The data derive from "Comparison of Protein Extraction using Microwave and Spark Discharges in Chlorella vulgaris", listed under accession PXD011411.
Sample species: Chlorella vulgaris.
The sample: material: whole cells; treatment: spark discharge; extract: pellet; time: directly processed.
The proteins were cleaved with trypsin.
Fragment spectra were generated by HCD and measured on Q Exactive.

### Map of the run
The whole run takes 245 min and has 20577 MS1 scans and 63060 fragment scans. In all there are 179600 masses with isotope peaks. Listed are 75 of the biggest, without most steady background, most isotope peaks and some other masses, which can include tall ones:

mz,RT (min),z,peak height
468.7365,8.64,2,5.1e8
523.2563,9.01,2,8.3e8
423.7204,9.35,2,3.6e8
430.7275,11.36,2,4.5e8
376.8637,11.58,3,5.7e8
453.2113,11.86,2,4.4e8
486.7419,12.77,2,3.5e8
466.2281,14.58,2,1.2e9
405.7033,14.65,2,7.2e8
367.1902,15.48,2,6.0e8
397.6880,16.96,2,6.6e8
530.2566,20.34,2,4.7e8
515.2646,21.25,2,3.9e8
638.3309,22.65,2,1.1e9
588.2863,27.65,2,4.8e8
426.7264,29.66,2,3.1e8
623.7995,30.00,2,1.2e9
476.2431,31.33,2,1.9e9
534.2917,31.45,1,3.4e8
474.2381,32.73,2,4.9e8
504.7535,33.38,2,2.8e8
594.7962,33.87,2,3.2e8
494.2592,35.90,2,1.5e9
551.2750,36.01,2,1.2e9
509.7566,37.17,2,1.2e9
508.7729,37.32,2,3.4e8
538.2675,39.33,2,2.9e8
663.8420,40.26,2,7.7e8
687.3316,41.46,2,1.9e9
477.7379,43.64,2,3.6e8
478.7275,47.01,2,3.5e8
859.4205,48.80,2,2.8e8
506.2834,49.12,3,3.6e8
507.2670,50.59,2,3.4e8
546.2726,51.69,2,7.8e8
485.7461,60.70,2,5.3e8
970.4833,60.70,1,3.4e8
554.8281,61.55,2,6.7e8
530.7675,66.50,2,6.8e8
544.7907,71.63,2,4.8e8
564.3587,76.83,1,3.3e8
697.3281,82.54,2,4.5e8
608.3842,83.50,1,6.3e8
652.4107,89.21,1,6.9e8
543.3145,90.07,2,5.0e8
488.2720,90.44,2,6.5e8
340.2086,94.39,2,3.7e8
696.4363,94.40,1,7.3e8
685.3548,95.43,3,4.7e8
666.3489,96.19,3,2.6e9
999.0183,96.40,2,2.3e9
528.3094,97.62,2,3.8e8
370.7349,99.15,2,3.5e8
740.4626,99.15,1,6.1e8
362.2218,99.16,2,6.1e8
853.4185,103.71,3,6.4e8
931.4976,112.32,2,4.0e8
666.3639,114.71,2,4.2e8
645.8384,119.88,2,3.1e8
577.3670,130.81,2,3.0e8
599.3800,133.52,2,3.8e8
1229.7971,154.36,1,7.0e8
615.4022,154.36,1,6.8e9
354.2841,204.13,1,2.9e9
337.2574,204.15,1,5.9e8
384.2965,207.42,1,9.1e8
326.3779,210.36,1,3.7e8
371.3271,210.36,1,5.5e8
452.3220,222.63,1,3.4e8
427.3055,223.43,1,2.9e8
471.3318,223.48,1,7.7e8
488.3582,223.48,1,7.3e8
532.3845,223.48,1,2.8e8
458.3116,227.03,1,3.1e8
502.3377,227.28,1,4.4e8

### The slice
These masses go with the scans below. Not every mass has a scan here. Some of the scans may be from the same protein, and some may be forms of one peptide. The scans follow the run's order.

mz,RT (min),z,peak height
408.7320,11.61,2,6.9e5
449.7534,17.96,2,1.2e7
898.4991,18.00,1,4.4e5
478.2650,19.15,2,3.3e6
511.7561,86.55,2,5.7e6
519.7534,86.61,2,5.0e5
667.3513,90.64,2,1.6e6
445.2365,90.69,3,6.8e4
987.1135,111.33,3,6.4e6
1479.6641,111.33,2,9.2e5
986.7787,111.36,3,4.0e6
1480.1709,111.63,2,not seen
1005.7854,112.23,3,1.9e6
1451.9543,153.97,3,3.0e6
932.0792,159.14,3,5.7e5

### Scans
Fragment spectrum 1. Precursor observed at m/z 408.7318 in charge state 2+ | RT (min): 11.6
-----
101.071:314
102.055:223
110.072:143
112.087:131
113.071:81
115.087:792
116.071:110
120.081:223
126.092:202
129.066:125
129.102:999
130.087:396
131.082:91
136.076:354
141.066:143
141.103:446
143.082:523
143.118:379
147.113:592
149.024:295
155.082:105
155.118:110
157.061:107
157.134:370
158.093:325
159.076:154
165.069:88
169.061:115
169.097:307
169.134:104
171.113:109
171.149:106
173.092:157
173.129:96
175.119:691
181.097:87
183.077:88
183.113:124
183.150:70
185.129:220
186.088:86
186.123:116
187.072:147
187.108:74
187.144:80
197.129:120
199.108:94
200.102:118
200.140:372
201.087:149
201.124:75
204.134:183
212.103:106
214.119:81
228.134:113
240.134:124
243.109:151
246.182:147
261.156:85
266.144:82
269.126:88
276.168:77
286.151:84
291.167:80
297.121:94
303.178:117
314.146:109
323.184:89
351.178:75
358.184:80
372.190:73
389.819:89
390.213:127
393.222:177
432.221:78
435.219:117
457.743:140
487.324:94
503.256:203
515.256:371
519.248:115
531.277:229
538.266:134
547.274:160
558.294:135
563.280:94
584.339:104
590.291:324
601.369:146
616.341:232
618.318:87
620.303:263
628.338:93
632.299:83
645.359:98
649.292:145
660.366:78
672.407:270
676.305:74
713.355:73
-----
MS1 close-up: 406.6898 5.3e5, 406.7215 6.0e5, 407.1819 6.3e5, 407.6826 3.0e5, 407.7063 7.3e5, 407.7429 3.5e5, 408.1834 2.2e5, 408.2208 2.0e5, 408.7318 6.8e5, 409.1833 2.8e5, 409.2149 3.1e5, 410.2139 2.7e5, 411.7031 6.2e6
Ions assigned: nothing assigned
Hits: no peptide assigned

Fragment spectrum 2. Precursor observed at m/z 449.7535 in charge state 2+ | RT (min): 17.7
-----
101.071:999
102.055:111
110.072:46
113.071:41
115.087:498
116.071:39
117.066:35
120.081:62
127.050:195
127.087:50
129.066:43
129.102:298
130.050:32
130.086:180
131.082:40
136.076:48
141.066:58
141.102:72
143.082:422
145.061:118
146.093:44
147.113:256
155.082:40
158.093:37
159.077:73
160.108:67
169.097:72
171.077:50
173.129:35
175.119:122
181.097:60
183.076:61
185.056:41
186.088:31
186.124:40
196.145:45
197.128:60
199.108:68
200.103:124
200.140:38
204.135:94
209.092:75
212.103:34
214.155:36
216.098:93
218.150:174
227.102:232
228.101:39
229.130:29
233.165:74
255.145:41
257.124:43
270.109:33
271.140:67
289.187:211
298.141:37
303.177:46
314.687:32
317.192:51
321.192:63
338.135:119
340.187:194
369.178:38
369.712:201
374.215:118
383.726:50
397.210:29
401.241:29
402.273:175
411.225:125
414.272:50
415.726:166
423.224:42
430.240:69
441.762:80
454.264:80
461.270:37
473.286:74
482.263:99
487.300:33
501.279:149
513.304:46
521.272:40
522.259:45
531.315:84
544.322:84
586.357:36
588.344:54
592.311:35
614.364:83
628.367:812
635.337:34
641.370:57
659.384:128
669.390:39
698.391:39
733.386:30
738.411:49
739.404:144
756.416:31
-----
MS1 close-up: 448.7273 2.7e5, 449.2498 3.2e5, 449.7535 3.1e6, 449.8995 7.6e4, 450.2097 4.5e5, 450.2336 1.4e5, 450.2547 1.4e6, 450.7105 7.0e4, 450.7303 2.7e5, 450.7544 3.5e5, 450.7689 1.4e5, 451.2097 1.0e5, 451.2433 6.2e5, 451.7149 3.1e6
Ions assigned: imm Q (101.071); imm E (102.055); a2 (115.087); y1-18 (129.102); y1-17 (130.086); b2 (143.082); y1 (147.113); y2-18 (200.140); y2 (218.150); b3 (271.140); y3 (289.187); y6(2+) (314.687); internal-PEL (340.187); y7-18(2+) (369.712); y4 (402.273); internal-PELA (411.225); internal-PELAA (482.263); y5-18 (513.304); y5 (531.315); b6-18 (592.311); y6 (628.367); y7-18 (738.411); y7-17 (739.404)
Hits:
1. AAQPELAAK | firm

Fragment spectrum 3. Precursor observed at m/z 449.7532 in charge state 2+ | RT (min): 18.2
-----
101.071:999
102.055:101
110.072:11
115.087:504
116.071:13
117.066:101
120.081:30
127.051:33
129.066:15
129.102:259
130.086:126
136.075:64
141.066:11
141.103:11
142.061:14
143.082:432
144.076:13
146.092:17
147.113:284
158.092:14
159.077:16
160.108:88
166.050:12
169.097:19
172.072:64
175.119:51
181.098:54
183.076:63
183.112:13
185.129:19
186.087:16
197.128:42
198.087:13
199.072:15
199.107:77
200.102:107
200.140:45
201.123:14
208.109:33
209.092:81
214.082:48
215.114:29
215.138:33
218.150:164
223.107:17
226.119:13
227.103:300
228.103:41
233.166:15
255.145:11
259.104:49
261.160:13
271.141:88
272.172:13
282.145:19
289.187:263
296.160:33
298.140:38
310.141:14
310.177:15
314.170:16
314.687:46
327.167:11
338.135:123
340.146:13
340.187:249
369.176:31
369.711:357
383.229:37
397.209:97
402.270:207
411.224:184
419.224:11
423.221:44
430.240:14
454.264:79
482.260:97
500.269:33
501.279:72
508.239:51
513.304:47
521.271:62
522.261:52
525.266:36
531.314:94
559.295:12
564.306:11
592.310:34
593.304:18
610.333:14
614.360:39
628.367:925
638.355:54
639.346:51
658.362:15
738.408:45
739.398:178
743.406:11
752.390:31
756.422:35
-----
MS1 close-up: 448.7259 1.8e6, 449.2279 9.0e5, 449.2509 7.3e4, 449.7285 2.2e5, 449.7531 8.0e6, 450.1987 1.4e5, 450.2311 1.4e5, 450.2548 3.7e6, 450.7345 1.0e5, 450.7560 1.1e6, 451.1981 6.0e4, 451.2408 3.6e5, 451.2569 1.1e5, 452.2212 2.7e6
Same precursor as scan 2. The peaks in common include that scan's b3, y1, y2, y3, y4, y5, y6 and y6(2+).
Ions assigned: imm Q (101.071); imm E (102.055); a2 (115.087); y1-18 (129.102); y1-17 (130.086); b2 (143.082); y1 (147.113); internal-LA (185.129); internal-PE-28 (199.107); internal-AQ (200.102); y2-18 (200.140); y2-17 (201.123); internal-PE-18 (209.092); y2 (218.150); internal-QP (226.119); internal-PE (227.103); b3 (271.141); y3 (289.187); internal-ELA-18 (296.160); internal-ELA (314.170); y6(2+) (314.687); internal-PEL (340.187); y7-18(2+) (369.711); y4 (402.270); internal-PELA (411.224); internal-PELAA (482.260); y5-18 (513.304); y5 (531.314); b6-18 (592.310); y6 (628.367); y7-18 (738.408); y7-17 (739.398); b8 (752.390); y7 (756.422)
Hits:
1. AAQPELAAK | firm

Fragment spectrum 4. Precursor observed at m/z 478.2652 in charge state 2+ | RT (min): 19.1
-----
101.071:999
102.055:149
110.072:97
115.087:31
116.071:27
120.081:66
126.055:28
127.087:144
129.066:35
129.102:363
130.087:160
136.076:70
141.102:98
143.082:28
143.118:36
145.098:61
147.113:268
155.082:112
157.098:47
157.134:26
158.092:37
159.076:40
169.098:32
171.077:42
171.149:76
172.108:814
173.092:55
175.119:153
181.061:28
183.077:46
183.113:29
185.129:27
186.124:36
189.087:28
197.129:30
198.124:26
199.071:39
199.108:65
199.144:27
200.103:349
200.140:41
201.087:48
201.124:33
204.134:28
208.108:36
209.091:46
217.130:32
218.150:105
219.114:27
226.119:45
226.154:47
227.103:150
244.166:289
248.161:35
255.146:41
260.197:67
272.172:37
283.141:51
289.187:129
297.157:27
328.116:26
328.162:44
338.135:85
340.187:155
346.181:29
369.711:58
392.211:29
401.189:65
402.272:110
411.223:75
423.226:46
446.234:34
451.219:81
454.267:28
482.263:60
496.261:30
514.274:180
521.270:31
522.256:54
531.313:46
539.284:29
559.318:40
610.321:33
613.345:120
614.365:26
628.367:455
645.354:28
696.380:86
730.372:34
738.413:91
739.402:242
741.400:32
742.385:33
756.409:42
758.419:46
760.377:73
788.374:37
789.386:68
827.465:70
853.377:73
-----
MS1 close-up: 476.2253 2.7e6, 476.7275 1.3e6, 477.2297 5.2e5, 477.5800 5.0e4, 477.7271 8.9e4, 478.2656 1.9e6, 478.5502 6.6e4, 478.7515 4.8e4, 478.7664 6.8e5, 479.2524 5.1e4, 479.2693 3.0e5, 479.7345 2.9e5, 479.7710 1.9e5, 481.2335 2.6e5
Against scan 2, this peptide measures about 57.02 Da heavier. Recurring here: scan 2's y1, y2, y3, y4, y5 and y6. Shifted by that mass: that scan's b2 to 200.103, b3 to 328.162.
Ions assigned: a1 (101.071); imm E (102.055); internal-AA-28 (115.087); b1 (129.066); y1-18 (129.102); y1-17 (130.087); internal-AA (143.082); y1 (147.113); internal-LA-28 (157.134); a2 (172.108); internal-LA (185.129); internal-QP-28 (198.124); internal-PE-28 (199.108); b2 (200.103); y2-18 (200.140); y2-17 (201.124); internal-PE-18 (209.091); y2 (218.150); internal-QP (226.119); internal-PE (227.103); y3 (289.187); internal-AQP (297.157); b3 (328.162); internal-PEL (340.187); y7-18(2+) (369.711); y4 (402.272); internal-PELA (411.223); internal-PELAA (482.263); y5 (531.313); y6 (628.367); y7-18 (738.413); y7-17 (739.402); y8 (827.465)
Hits:
1. (+57.02)-AAQPELAAK | good

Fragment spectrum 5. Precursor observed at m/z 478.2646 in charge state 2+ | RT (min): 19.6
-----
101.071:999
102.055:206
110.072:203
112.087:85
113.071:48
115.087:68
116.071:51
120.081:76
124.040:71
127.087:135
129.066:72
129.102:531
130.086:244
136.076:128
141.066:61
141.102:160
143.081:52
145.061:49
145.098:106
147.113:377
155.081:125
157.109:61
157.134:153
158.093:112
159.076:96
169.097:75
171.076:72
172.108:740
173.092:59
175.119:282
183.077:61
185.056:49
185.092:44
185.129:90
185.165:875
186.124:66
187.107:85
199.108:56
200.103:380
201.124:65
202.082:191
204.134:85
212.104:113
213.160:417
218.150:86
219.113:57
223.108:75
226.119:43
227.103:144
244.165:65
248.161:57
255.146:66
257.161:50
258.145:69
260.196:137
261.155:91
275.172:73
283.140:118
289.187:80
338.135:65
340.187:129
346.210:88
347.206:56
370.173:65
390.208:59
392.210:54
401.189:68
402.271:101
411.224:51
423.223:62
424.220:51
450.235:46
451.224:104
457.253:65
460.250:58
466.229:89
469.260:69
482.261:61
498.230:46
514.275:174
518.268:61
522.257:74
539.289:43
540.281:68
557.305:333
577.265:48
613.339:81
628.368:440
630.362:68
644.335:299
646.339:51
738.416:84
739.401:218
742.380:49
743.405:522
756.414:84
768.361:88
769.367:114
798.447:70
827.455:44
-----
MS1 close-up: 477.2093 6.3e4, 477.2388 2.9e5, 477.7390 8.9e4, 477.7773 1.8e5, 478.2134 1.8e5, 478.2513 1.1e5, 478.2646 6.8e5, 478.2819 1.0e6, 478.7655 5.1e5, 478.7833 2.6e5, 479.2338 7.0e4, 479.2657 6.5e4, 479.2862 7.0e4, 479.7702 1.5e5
The same precursor as scan 4. Shared peaks include that scan's b1, b2, y1, y2, y3, y4, y6 and y8.
Ions assigned: a1 (101.071); imm E (102.055); b1 (129.066); y1-18 (129.102); y1-17 (130.086); y1 (147.113); a2 (172.108); b2 (200.103); y2-17 (201.124); y2 (218.150); y3 (289.187); internal-PEL (340.187); y4 (402.271); internal-PELA (411.224); p-18(2+) (469.260); internal-PELAA (482.261); y6 (628.368); y7-18 (738.416); y7-17 (739.401); y8 (827.455)
Hits:
1. (+57.02)-AAQPELAAK | good

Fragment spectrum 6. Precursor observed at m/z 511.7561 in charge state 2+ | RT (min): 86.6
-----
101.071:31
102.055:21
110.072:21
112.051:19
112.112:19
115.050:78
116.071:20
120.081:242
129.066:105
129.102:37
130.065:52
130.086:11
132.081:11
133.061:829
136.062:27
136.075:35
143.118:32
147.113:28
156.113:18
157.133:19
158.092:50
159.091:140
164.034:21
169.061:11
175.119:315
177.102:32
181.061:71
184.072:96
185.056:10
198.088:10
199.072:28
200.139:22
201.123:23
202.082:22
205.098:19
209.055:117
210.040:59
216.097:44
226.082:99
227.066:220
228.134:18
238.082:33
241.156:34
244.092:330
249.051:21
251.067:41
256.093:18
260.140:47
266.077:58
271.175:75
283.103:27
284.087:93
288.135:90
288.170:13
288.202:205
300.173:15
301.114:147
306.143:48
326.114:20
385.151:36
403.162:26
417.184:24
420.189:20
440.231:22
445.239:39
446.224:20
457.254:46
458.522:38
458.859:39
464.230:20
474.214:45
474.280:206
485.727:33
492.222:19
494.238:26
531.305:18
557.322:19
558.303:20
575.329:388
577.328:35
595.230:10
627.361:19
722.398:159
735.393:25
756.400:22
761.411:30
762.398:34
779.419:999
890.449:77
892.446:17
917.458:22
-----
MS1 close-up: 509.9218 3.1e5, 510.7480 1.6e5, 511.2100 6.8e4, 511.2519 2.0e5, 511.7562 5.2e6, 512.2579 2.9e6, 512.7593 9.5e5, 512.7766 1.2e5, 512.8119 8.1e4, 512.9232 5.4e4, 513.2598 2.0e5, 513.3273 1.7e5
Ions assigned: imm Q (101.071); imm F (120.081); y1-17 (158.092); imm W (159.091); y1 (175.119); internal-GF-28 (177.102); internal-GF (205.098); a2 (216.097); b2-18 (226.082); b2-17 (227.066); b2 (244.092); internal-TW-28 (260.140); y2-17 (271.175); b3-18 (283.103); b3-17 (284.087); internal-TW (288.135); y4(2+) (288.170); y2 (288.202); internal-WI (300.173); b3 (301.114); internal-GFT (306.143); y7-18(2+) (445.239); y3-17 (457.254); y3 (474.280); internal-GFTW (492.222); y4-18 (557.322); y4-17 (558.303); y4 (575.329); y5 (722.398); y6-18 (761.411); y6-17 (762.398); y6 (779.419); y7-17 (890.449)
Hits:
1. DQGFTWIR | firm

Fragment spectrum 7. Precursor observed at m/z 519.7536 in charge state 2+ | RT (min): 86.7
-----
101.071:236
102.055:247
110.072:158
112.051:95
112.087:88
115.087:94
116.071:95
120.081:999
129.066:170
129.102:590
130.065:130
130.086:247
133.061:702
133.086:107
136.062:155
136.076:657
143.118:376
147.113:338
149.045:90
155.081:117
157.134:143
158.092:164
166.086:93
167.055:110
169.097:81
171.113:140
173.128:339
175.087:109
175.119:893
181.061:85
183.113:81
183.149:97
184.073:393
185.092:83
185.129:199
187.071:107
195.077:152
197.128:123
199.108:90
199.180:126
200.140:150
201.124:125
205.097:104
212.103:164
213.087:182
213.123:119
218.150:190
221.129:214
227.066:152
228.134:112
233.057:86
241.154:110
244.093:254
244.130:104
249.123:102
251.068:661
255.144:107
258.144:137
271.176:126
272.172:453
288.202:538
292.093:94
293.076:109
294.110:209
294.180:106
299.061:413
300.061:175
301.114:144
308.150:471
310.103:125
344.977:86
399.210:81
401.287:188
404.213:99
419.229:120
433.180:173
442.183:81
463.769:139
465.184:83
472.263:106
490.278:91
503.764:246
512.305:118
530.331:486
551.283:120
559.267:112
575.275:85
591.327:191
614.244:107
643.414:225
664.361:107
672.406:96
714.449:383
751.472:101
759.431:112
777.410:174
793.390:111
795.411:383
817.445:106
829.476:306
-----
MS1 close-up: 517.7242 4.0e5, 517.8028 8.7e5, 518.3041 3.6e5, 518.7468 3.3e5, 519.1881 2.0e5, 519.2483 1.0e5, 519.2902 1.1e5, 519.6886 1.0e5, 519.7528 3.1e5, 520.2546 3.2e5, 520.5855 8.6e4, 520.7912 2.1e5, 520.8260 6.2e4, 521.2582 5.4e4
Relative to scan 6, this peptide measures about 16.00 Da heavier. Recurring here: scan 6's b2, b3, y1 and y2. Moved by the same mass: scan 6's y3 to 490.278, y4 to 591.327, y6 to 795.411.
Ions assigned: imm Q (101.071); imm R-17 (112.087); imm F (120.081); y1-17 (158.092); y1 (175.119); b2-17 (227.066); b2 (244.093); y2-17 (271.176); y2 (288.202); b3 (301.114); y3-18 (472.263); y3 (490.278); y4 (591.327); y6-18 (777.410); y6 (795.411)
Hits:
1. DQGFTW(+15.99)IR | good

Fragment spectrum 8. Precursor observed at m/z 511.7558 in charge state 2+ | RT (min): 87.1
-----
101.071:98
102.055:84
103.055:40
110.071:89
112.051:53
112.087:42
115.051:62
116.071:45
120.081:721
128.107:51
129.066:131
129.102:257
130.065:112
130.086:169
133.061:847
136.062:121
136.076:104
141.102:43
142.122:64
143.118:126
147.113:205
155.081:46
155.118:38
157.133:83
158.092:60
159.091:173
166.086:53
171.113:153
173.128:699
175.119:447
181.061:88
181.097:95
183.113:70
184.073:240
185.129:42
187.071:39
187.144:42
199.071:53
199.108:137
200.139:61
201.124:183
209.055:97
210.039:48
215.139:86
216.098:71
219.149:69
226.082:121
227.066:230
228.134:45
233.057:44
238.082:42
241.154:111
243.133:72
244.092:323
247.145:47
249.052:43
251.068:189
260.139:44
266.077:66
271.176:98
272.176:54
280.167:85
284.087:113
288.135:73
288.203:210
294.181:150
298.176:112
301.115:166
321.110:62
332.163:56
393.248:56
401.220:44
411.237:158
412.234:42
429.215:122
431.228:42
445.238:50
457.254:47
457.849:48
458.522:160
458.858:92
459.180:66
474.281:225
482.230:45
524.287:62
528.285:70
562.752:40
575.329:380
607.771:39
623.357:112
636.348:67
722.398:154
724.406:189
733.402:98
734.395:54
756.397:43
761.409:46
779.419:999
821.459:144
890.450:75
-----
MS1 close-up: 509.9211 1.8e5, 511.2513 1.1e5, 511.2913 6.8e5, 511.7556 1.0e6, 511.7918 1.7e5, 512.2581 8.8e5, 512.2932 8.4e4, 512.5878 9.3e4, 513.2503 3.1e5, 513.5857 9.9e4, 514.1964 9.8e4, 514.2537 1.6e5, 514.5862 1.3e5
The same precursor as scan 6. Shared peaks include that scan's b2, b3, y1, y2, y3, y4, y5 and y6.
Ions assigned: imm Q (101.071); imm R-17 (112.087); imm F (120.081); y1-17 (158.092); imm W (159.091); y1 (175.119); a2 (216.098); b2-18 (226.082); b2-17 (227.066); b2 (244.092); y2-17 (271.176); b3-17 (284.087); y2 (288.203); b3 (301.115); internal-TWI (401.220); y7-18(2+) (445.238); y3-17 (457.254); y3 (474.281); y4 (575.329); y5 (722.398); y6-18 (761.409); y6 (779.419); y7-17 (890.450)
Hits:
1. DQGFTWIR | firm
Apparently also in the isolation window: SIPTVMVFK, charge 2, m/z 511.29; its peaks: y1 (147.113); b2 (201.124); y2 (294.181); b3 (298.176); y3 (393.248); y4 (524.287); y5 (623.357); y6 (724.406); y7 (821.459)

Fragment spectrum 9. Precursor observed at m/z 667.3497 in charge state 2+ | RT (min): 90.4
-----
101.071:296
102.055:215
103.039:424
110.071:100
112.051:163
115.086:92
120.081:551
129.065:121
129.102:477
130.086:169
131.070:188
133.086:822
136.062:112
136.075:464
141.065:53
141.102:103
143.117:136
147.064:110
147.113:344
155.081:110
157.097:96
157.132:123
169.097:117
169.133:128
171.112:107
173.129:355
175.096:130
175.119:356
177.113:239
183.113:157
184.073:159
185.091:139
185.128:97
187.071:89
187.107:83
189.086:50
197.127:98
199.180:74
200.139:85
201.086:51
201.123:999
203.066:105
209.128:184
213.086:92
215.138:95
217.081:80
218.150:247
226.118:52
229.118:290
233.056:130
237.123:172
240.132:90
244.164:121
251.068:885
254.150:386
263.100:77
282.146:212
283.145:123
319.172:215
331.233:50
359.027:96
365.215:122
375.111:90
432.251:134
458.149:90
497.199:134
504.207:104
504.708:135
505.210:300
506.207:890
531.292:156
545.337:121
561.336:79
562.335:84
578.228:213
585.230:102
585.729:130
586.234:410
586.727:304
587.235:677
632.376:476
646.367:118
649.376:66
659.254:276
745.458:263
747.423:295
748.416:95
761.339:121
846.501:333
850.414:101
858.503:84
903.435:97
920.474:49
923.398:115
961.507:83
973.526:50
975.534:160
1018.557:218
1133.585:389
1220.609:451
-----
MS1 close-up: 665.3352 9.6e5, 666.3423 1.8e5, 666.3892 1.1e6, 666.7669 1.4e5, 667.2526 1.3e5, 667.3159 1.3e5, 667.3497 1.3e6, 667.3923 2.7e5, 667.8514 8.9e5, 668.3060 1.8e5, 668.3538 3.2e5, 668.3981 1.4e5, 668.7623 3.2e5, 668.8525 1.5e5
Ions assigned: a2 (173.129); y1 (175.119); b2-18 (183.113); b2 (201.123); y3 (319.172); internal-SDGD (375.111); y4 (432.251); y5 (545.337); y6 (632.376); y7 (745.458); y8 (846.501); y10 (1018.557); y11 (1133.585); y12 (1220.609)
Hits:
1. ISDGDTLSLLGSR | firm

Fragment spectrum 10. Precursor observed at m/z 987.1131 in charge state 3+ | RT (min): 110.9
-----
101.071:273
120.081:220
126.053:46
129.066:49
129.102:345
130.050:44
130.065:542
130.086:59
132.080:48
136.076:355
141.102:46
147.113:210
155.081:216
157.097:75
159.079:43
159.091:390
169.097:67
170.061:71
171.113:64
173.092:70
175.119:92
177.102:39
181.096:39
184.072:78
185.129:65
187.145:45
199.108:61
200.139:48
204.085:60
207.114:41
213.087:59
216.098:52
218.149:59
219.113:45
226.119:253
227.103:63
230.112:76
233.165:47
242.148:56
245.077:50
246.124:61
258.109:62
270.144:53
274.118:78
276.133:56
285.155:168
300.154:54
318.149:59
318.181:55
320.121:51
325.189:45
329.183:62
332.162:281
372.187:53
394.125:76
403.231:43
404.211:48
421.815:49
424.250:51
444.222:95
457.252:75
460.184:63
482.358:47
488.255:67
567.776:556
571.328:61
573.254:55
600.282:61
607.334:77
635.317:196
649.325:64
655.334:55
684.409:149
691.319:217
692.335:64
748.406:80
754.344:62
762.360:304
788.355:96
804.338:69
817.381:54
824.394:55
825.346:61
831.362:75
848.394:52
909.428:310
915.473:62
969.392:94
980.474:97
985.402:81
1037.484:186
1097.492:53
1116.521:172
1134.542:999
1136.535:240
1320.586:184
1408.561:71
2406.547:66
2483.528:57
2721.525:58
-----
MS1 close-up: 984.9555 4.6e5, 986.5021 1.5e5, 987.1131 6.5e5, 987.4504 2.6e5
Ions assigned: imm Q (101.071); imm F (120.081); internal-GA (129.066); a2 (129.102); y1-17 (130.086); imm Y (136.076); y1 (147.113); internal-PG (155.081); b2 (157.097); imm W (159.091); internal-PT-28 (171.113); internal-AT (173.092); internal-PT-18 (181.096); internal-PT (199.108); y2-18 (200.139); internal-QS (216.098); y2 (218.149); internal-AF (219.113); internal-PGA (226.119); internal-EP (227.103); internal-TQ (230.112); internal-ED (245.077); internal-SW-28 (246.124); internal-SW (274.118); internal-GAF (276.133); b3 (285.155); y3-18 (329.183); b4 (372.187); internal-PGAFA (444.222); internal-SWGE (460.184); y11(2+) (567.776); y5-17 (573.254); y6 (691.319); y7 (762.360); y15-18(2+) (788.355); b8 (804.338); y8 (909.428); y9 (980.474); b10-17 (985.402); y10 (1037.484); y11-18 (1116.521); y11 (1134.542); y13 (1320.586)
Hits:
1. GVQSTEDSPTLSYSWGEPGAFATQDEAK with an M+1 precursor | good

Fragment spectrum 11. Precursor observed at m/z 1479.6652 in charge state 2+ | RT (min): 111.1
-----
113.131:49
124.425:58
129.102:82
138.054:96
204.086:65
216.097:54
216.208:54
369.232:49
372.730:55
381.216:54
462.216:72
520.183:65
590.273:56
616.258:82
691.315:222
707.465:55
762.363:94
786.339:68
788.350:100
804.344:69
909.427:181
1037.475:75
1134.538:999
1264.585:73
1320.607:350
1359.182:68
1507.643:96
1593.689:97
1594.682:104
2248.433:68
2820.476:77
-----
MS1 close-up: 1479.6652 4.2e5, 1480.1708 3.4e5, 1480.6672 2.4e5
Ions assigned: a2 (129.102); internal-QS (216.097); y4 (462.216); y5 (590.273); y6 (691.315); y7 (762.363); b8-18 (786.339); y15-18(2+) (788.350); b8 (804.344); y8 (909.427); y10 (1037.475); y11 (1134.538); y13 (1320.607); y15 (1593.689); y15 isotope (1594.682)
Hits:
1. GVQSTEDSPTLSYSWGEPGAFATQDEAK | good

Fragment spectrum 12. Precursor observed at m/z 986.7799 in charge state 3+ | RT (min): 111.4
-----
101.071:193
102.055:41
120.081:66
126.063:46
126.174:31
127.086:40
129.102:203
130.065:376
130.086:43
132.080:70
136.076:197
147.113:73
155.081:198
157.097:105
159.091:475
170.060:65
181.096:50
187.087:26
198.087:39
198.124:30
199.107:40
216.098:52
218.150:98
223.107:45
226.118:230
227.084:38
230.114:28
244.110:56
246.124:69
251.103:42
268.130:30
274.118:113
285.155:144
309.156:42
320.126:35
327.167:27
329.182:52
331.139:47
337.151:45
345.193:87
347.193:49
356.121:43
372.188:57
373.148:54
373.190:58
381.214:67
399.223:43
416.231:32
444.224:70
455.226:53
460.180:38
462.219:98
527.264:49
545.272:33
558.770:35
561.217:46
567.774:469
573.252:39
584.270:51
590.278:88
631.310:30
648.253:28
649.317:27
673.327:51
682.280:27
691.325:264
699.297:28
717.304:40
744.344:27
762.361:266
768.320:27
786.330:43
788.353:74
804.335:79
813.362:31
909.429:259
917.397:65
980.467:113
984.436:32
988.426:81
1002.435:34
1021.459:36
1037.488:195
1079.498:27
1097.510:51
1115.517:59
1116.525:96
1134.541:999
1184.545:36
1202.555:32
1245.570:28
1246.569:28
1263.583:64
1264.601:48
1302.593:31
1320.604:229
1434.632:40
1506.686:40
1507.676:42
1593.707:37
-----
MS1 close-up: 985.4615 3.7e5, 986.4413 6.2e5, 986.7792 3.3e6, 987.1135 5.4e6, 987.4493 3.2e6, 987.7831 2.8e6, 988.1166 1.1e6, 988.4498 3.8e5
The same neutral mass as scan 11, at another charge and at about the same time. The peaks in common include scan 11's y5, y6, y7, y8, y10, y11, y13 and y15.
Ions assigned: imm Q (101.071); imm E (102.055); imm F (120.081); internal-PG-28 (127.086); a2 (129.102); y1-17 (130.086); imm Y (136.076); y1 (147.113); internal-PG (155.081); b2 (157.097); imm W (159.091); internal-PT-18 (181.096); internal-QS-18 (198.087); internal-PT (199.107); internal-QS (216.098); y2 (218.150); internal-SY-28 (223.107); internal-PGA (226.118); internal-TQ (230.114); internal-SW-28 (246.124); internal-SY (251.103); b3-17 (268.130); internal-SW (274.118); b3 (285.155); y3-18 (329.182); internal-SWG (331.139); y3 (347.193); b4 (372.188); internal-WGE (373.148); internal-SPTL (399.223); internal-PGAFA (444.224); internal-SWGE (460.180); y4 (462.219); internal-PGAFAT (545.272); y11-18(2+) (558.770); y11(2+) (567.774); y5-17 (573.252); b6-18 (584.270); y5 (590.278); internal-PTLSYS (649.317); y6 (691.325); b7-18 (699.297); b7 (717.304); y7 (762.361); b8-18 (786.330); y15-18(2+) (788.353); b8 (804.335); y8 (909.429); y9 (980.467); b10 (1002.435); y10 (1037.488); b11-18 (1097.510); b11 (1115.517); y11-18 (1116.525); y11 (1134.541); b12-18 (1184.545); b12 (1202.555); y12-18 (1245.570); y12-18 isotope (1246.569); y12 (1263.583); y13-18 (1302.593); y13 (1320.604); b14-18 (1434.632); y14 (1506.686); y15 (1593.707)
Hits:
1. GVQSTEDSPTLSYSWGEPGAFATQDEAK | firm

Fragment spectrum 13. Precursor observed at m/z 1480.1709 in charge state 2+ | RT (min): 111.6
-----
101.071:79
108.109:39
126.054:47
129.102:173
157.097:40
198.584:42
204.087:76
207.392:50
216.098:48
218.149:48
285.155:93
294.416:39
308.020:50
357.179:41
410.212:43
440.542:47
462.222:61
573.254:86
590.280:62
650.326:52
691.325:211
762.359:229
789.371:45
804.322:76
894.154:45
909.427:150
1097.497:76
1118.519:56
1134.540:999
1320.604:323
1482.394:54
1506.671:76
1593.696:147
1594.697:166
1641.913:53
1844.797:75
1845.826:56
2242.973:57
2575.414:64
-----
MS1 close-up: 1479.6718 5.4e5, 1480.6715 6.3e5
Ions assigned: imm Q (101.071); a2 (129.102); b2 (157.097); internal-QS (216.098); y2 (218.149); b3 (285.155); y4 (462.222); y5-17 (573.254); y5 (590.280); y6 (691.325); y7 (762.359); y8 (909.427); b11-18 (1097.497); y11 (1134.540); y13 (1320.604); y14 (1506.671); y15 (1593.696); y15 isotope (1594.697)
Hits:
1. GVQSTEDSPTLSYSWGEPGAFATQDEAK with an M+1 precursor | good

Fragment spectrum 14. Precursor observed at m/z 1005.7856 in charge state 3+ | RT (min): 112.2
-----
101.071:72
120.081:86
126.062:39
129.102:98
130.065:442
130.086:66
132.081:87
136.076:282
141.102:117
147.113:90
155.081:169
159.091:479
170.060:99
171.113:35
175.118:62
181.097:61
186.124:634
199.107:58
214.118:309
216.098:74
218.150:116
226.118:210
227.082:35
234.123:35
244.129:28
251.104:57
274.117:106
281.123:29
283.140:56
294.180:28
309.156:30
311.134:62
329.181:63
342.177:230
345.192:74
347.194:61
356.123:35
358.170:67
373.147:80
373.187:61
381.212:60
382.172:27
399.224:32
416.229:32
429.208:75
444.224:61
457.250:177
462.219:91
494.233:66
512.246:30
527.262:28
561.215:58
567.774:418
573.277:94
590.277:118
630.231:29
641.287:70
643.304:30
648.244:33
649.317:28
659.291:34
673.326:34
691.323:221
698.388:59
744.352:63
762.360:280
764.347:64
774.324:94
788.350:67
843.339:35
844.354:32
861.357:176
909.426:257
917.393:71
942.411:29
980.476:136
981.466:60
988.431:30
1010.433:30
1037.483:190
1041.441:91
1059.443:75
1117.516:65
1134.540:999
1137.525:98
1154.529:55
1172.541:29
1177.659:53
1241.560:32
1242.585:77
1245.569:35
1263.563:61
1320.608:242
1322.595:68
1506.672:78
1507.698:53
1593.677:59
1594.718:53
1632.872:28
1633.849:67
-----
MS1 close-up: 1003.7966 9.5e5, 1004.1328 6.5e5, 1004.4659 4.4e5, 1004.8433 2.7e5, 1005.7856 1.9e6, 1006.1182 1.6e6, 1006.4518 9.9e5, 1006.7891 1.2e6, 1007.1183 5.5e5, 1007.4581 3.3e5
Relative to scan 12, the neutral mass is about 57.02 Da heavier. Recurring here: scan 12's y7, y8, y9, y10, y11, y11(2+), y13 and y14. Moved by the same mass: that scan's b2 to 214.118, b3 to 342.177, b4 to 429.208, b7 to 774.324, b8 to 861.357.
Ions assigned: imm Q (101.071); imm F (120.081); y1-18 (129.102); y1-17 (130.086); imm Y (136.076); y1 (147.113); internal-PG (155.081); imm W (159.091); internal-PT-28 (171.113); internal-PT-18 (181.097); a2 (186.124); internal-PT (199.107); b2 (214.118); internal-QS (216.098); y2 (218.150); internal-PGA (226.118); internal-SY (251.104); internal-SW (274.117); y3-18 (329.181); b3 (342.177); y3 (347.194); internal-WGE (373.147); internal-PGAF (373.187); internal-SPTL (399.224); b4 (429.208); internal-PGAFA (444.224); y4 (462.219); b5-18 (512.246); y11(2+) (567.774); y5 (590.277); b6-18 (641.287); internal-PTLSYS (649.317); b6 (659.291); y6 (691.323); y7-18 (744.352); y7 (762.360); b7 (774.324); y15-18(2+) (788.350); b8-18 (843.339); b8 (861.357); y8 (909.426); y9 (980.476); y10 (1037.483); b10-18 (1041.441); y11-17 (1117.516); y11 (1134.540); b11-18 (1154.529); b11 (1172.541); b12-18 (1241.560); y12-18 (1245.569); y13 (1320.608); y14 (1506.672)
Hits:
1. (+57.02)-GVQSTEDSPTLSYSWGEPGAFATQDEAK | fair

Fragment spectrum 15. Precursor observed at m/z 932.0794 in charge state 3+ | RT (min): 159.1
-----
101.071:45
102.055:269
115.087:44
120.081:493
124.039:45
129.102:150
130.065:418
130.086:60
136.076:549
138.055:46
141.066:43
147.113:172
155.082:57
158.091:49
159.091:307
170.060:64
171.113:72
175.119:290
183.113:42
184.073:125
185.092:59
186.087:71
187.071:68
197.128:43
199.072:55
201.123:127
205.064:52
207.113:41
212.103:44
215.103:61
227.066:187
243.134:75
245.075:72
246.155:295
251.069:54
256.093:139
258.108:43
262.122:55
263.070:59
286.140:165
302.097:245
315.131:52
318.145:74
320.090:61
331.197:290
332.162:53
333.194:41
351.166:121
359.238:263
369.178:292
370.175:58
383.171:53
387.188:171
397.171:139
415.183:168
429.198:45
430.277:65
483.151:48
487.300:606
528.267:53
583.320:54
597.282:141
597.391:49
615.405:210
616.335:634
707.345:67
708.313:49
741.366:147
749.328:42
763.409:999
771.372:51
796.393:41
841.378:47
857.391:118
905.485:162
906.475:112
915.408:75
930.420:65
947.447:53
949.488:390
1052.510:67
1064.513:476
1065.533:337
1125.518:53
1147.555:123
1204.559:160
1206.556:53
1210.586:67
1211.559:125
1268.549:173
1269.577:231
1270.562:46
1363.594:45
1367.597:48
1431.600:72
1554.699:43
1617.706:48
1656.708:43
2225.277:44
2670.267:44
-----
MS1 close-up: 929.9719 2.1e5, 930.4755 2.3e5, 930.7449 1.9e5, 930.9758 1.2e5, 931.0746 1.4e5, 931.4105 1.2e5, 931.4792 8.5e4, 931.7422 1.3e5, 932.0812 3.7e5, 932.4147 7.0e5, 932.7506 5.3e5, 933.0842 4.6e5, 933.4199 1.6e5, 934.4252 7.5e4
Ions assigned: a1 (102.055); imm F (120.081); imm Y (136.076); y1-17 (158.091); imm W (159.091); internal-GL (171.113); y1 (175.119); internal-LS-18 (183.113); internal-NA (186.087); internal-GE (187.071); internal-LS (201.123); internal-GM(+15.99) (205.064); b2-18 (227.066); b2 (245.075); y2 (246.155); internal-EGA (258.108); internal-M(+15.99)D (263.070); internal-DGL (286.140); b3 (302.097); internal-NAE (315.131); internal-GM(+15.99)D (320.090); y3 (359.238); a4 (387.188); b4-18 (397.171); b4 (415.183); y4 (430.277); internal-YGM(+15.99)D (483.151); y5 (487.300); b5 (528.267); b6-18 (597.282); y6 (616.335); y7 (763.409); y16-18(2+) (915.408); b9-17 (930.420); b9 (947.447); y8 (949.488); y9 (1064.513); y10-64 (1147.555); y10 (1211.559); y11 (1268.549); b13 (1363.594); y14 (1617.706)
Hits:
1. EDGLLSFNAETGEYGM(+15.99)DWFEGAIAR | firm

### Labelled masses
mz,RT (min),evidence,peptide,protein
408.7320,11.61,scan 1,no label,-
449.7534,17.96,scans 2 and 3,AAQPELAAK,Uncharacterized protein (A0A9D4TXW2)
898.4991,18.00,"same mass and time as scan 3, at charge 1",AAQPELAAK,Uncharacterized protein (A0A9D4TXW2)
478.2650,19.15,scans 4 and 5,(+57.02)-AAQPELAAK,Uncharacterized protein (A0A9D4TXW2)
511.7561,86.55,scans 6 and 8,DQGFTWIR,Uncharacterized protein (A0A9D4TXW2)
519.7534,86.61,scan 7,DQGFTW(+15.99)IR,Uncharacterized protein (A0A9D4TXW2)
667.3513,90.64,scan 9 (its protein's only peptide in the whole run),ISDGDTLSLLGSR,TNase-like domain-containing protein (A0A9D4TUY1) (rests on one peptide)
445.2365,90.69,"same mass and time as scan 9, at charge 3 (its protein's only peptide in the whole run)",ISDGDTLSLLGSR,TNase-like domain-containing protein (A0A9D4TUY1) (rests on one peptide)
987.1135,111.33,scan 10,GVQSTEDSPTLSYSWGEPGAFATQDEAK with an M+1 precursor,Uncharacterized protein (A0A9D4TXW2)
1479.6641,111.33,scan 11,GVQSTEDSPTLSYSWGEPGAFATQDEAK,Uncharacterized protein (A0A9D4TXW2)
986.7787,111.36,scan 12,GVQSTEDSPTLSYSWGEPGAFATQDEAK,Uncharacterized protein (A0A9D4TXW2)
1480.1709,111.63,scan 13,GVQSTEDSPTLSYSWGEPGAFATQDEAK with an M+1 precursor,Uncharacterized protein (A0A9D4TXW2)
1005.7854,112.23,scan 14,(+57.02)-GVQSTEDSPTLSYSWGEPGAFATQDEAK (uncertain),"Uncharacterized protein (A0A9D4TXW2), if the peptide is right"
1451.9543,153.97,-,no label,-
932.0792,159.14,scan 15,EDGLLSFNAETGEYGM(+15.99)DWFEGAIAR,Uncharacterized protein (A0A9D4TXW2)

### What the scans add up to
- Scans 2, 3, 4, 5, 6, 7, 8, 10, 11, 12, 13 and 15: 4 peptides of Uncharacterized protein (D9Q98_000265, A0A9D4TXW2). These scans cover residues 305-332, 387-411 and 422-438 of its 541 residues. Scan 14 may belong here too.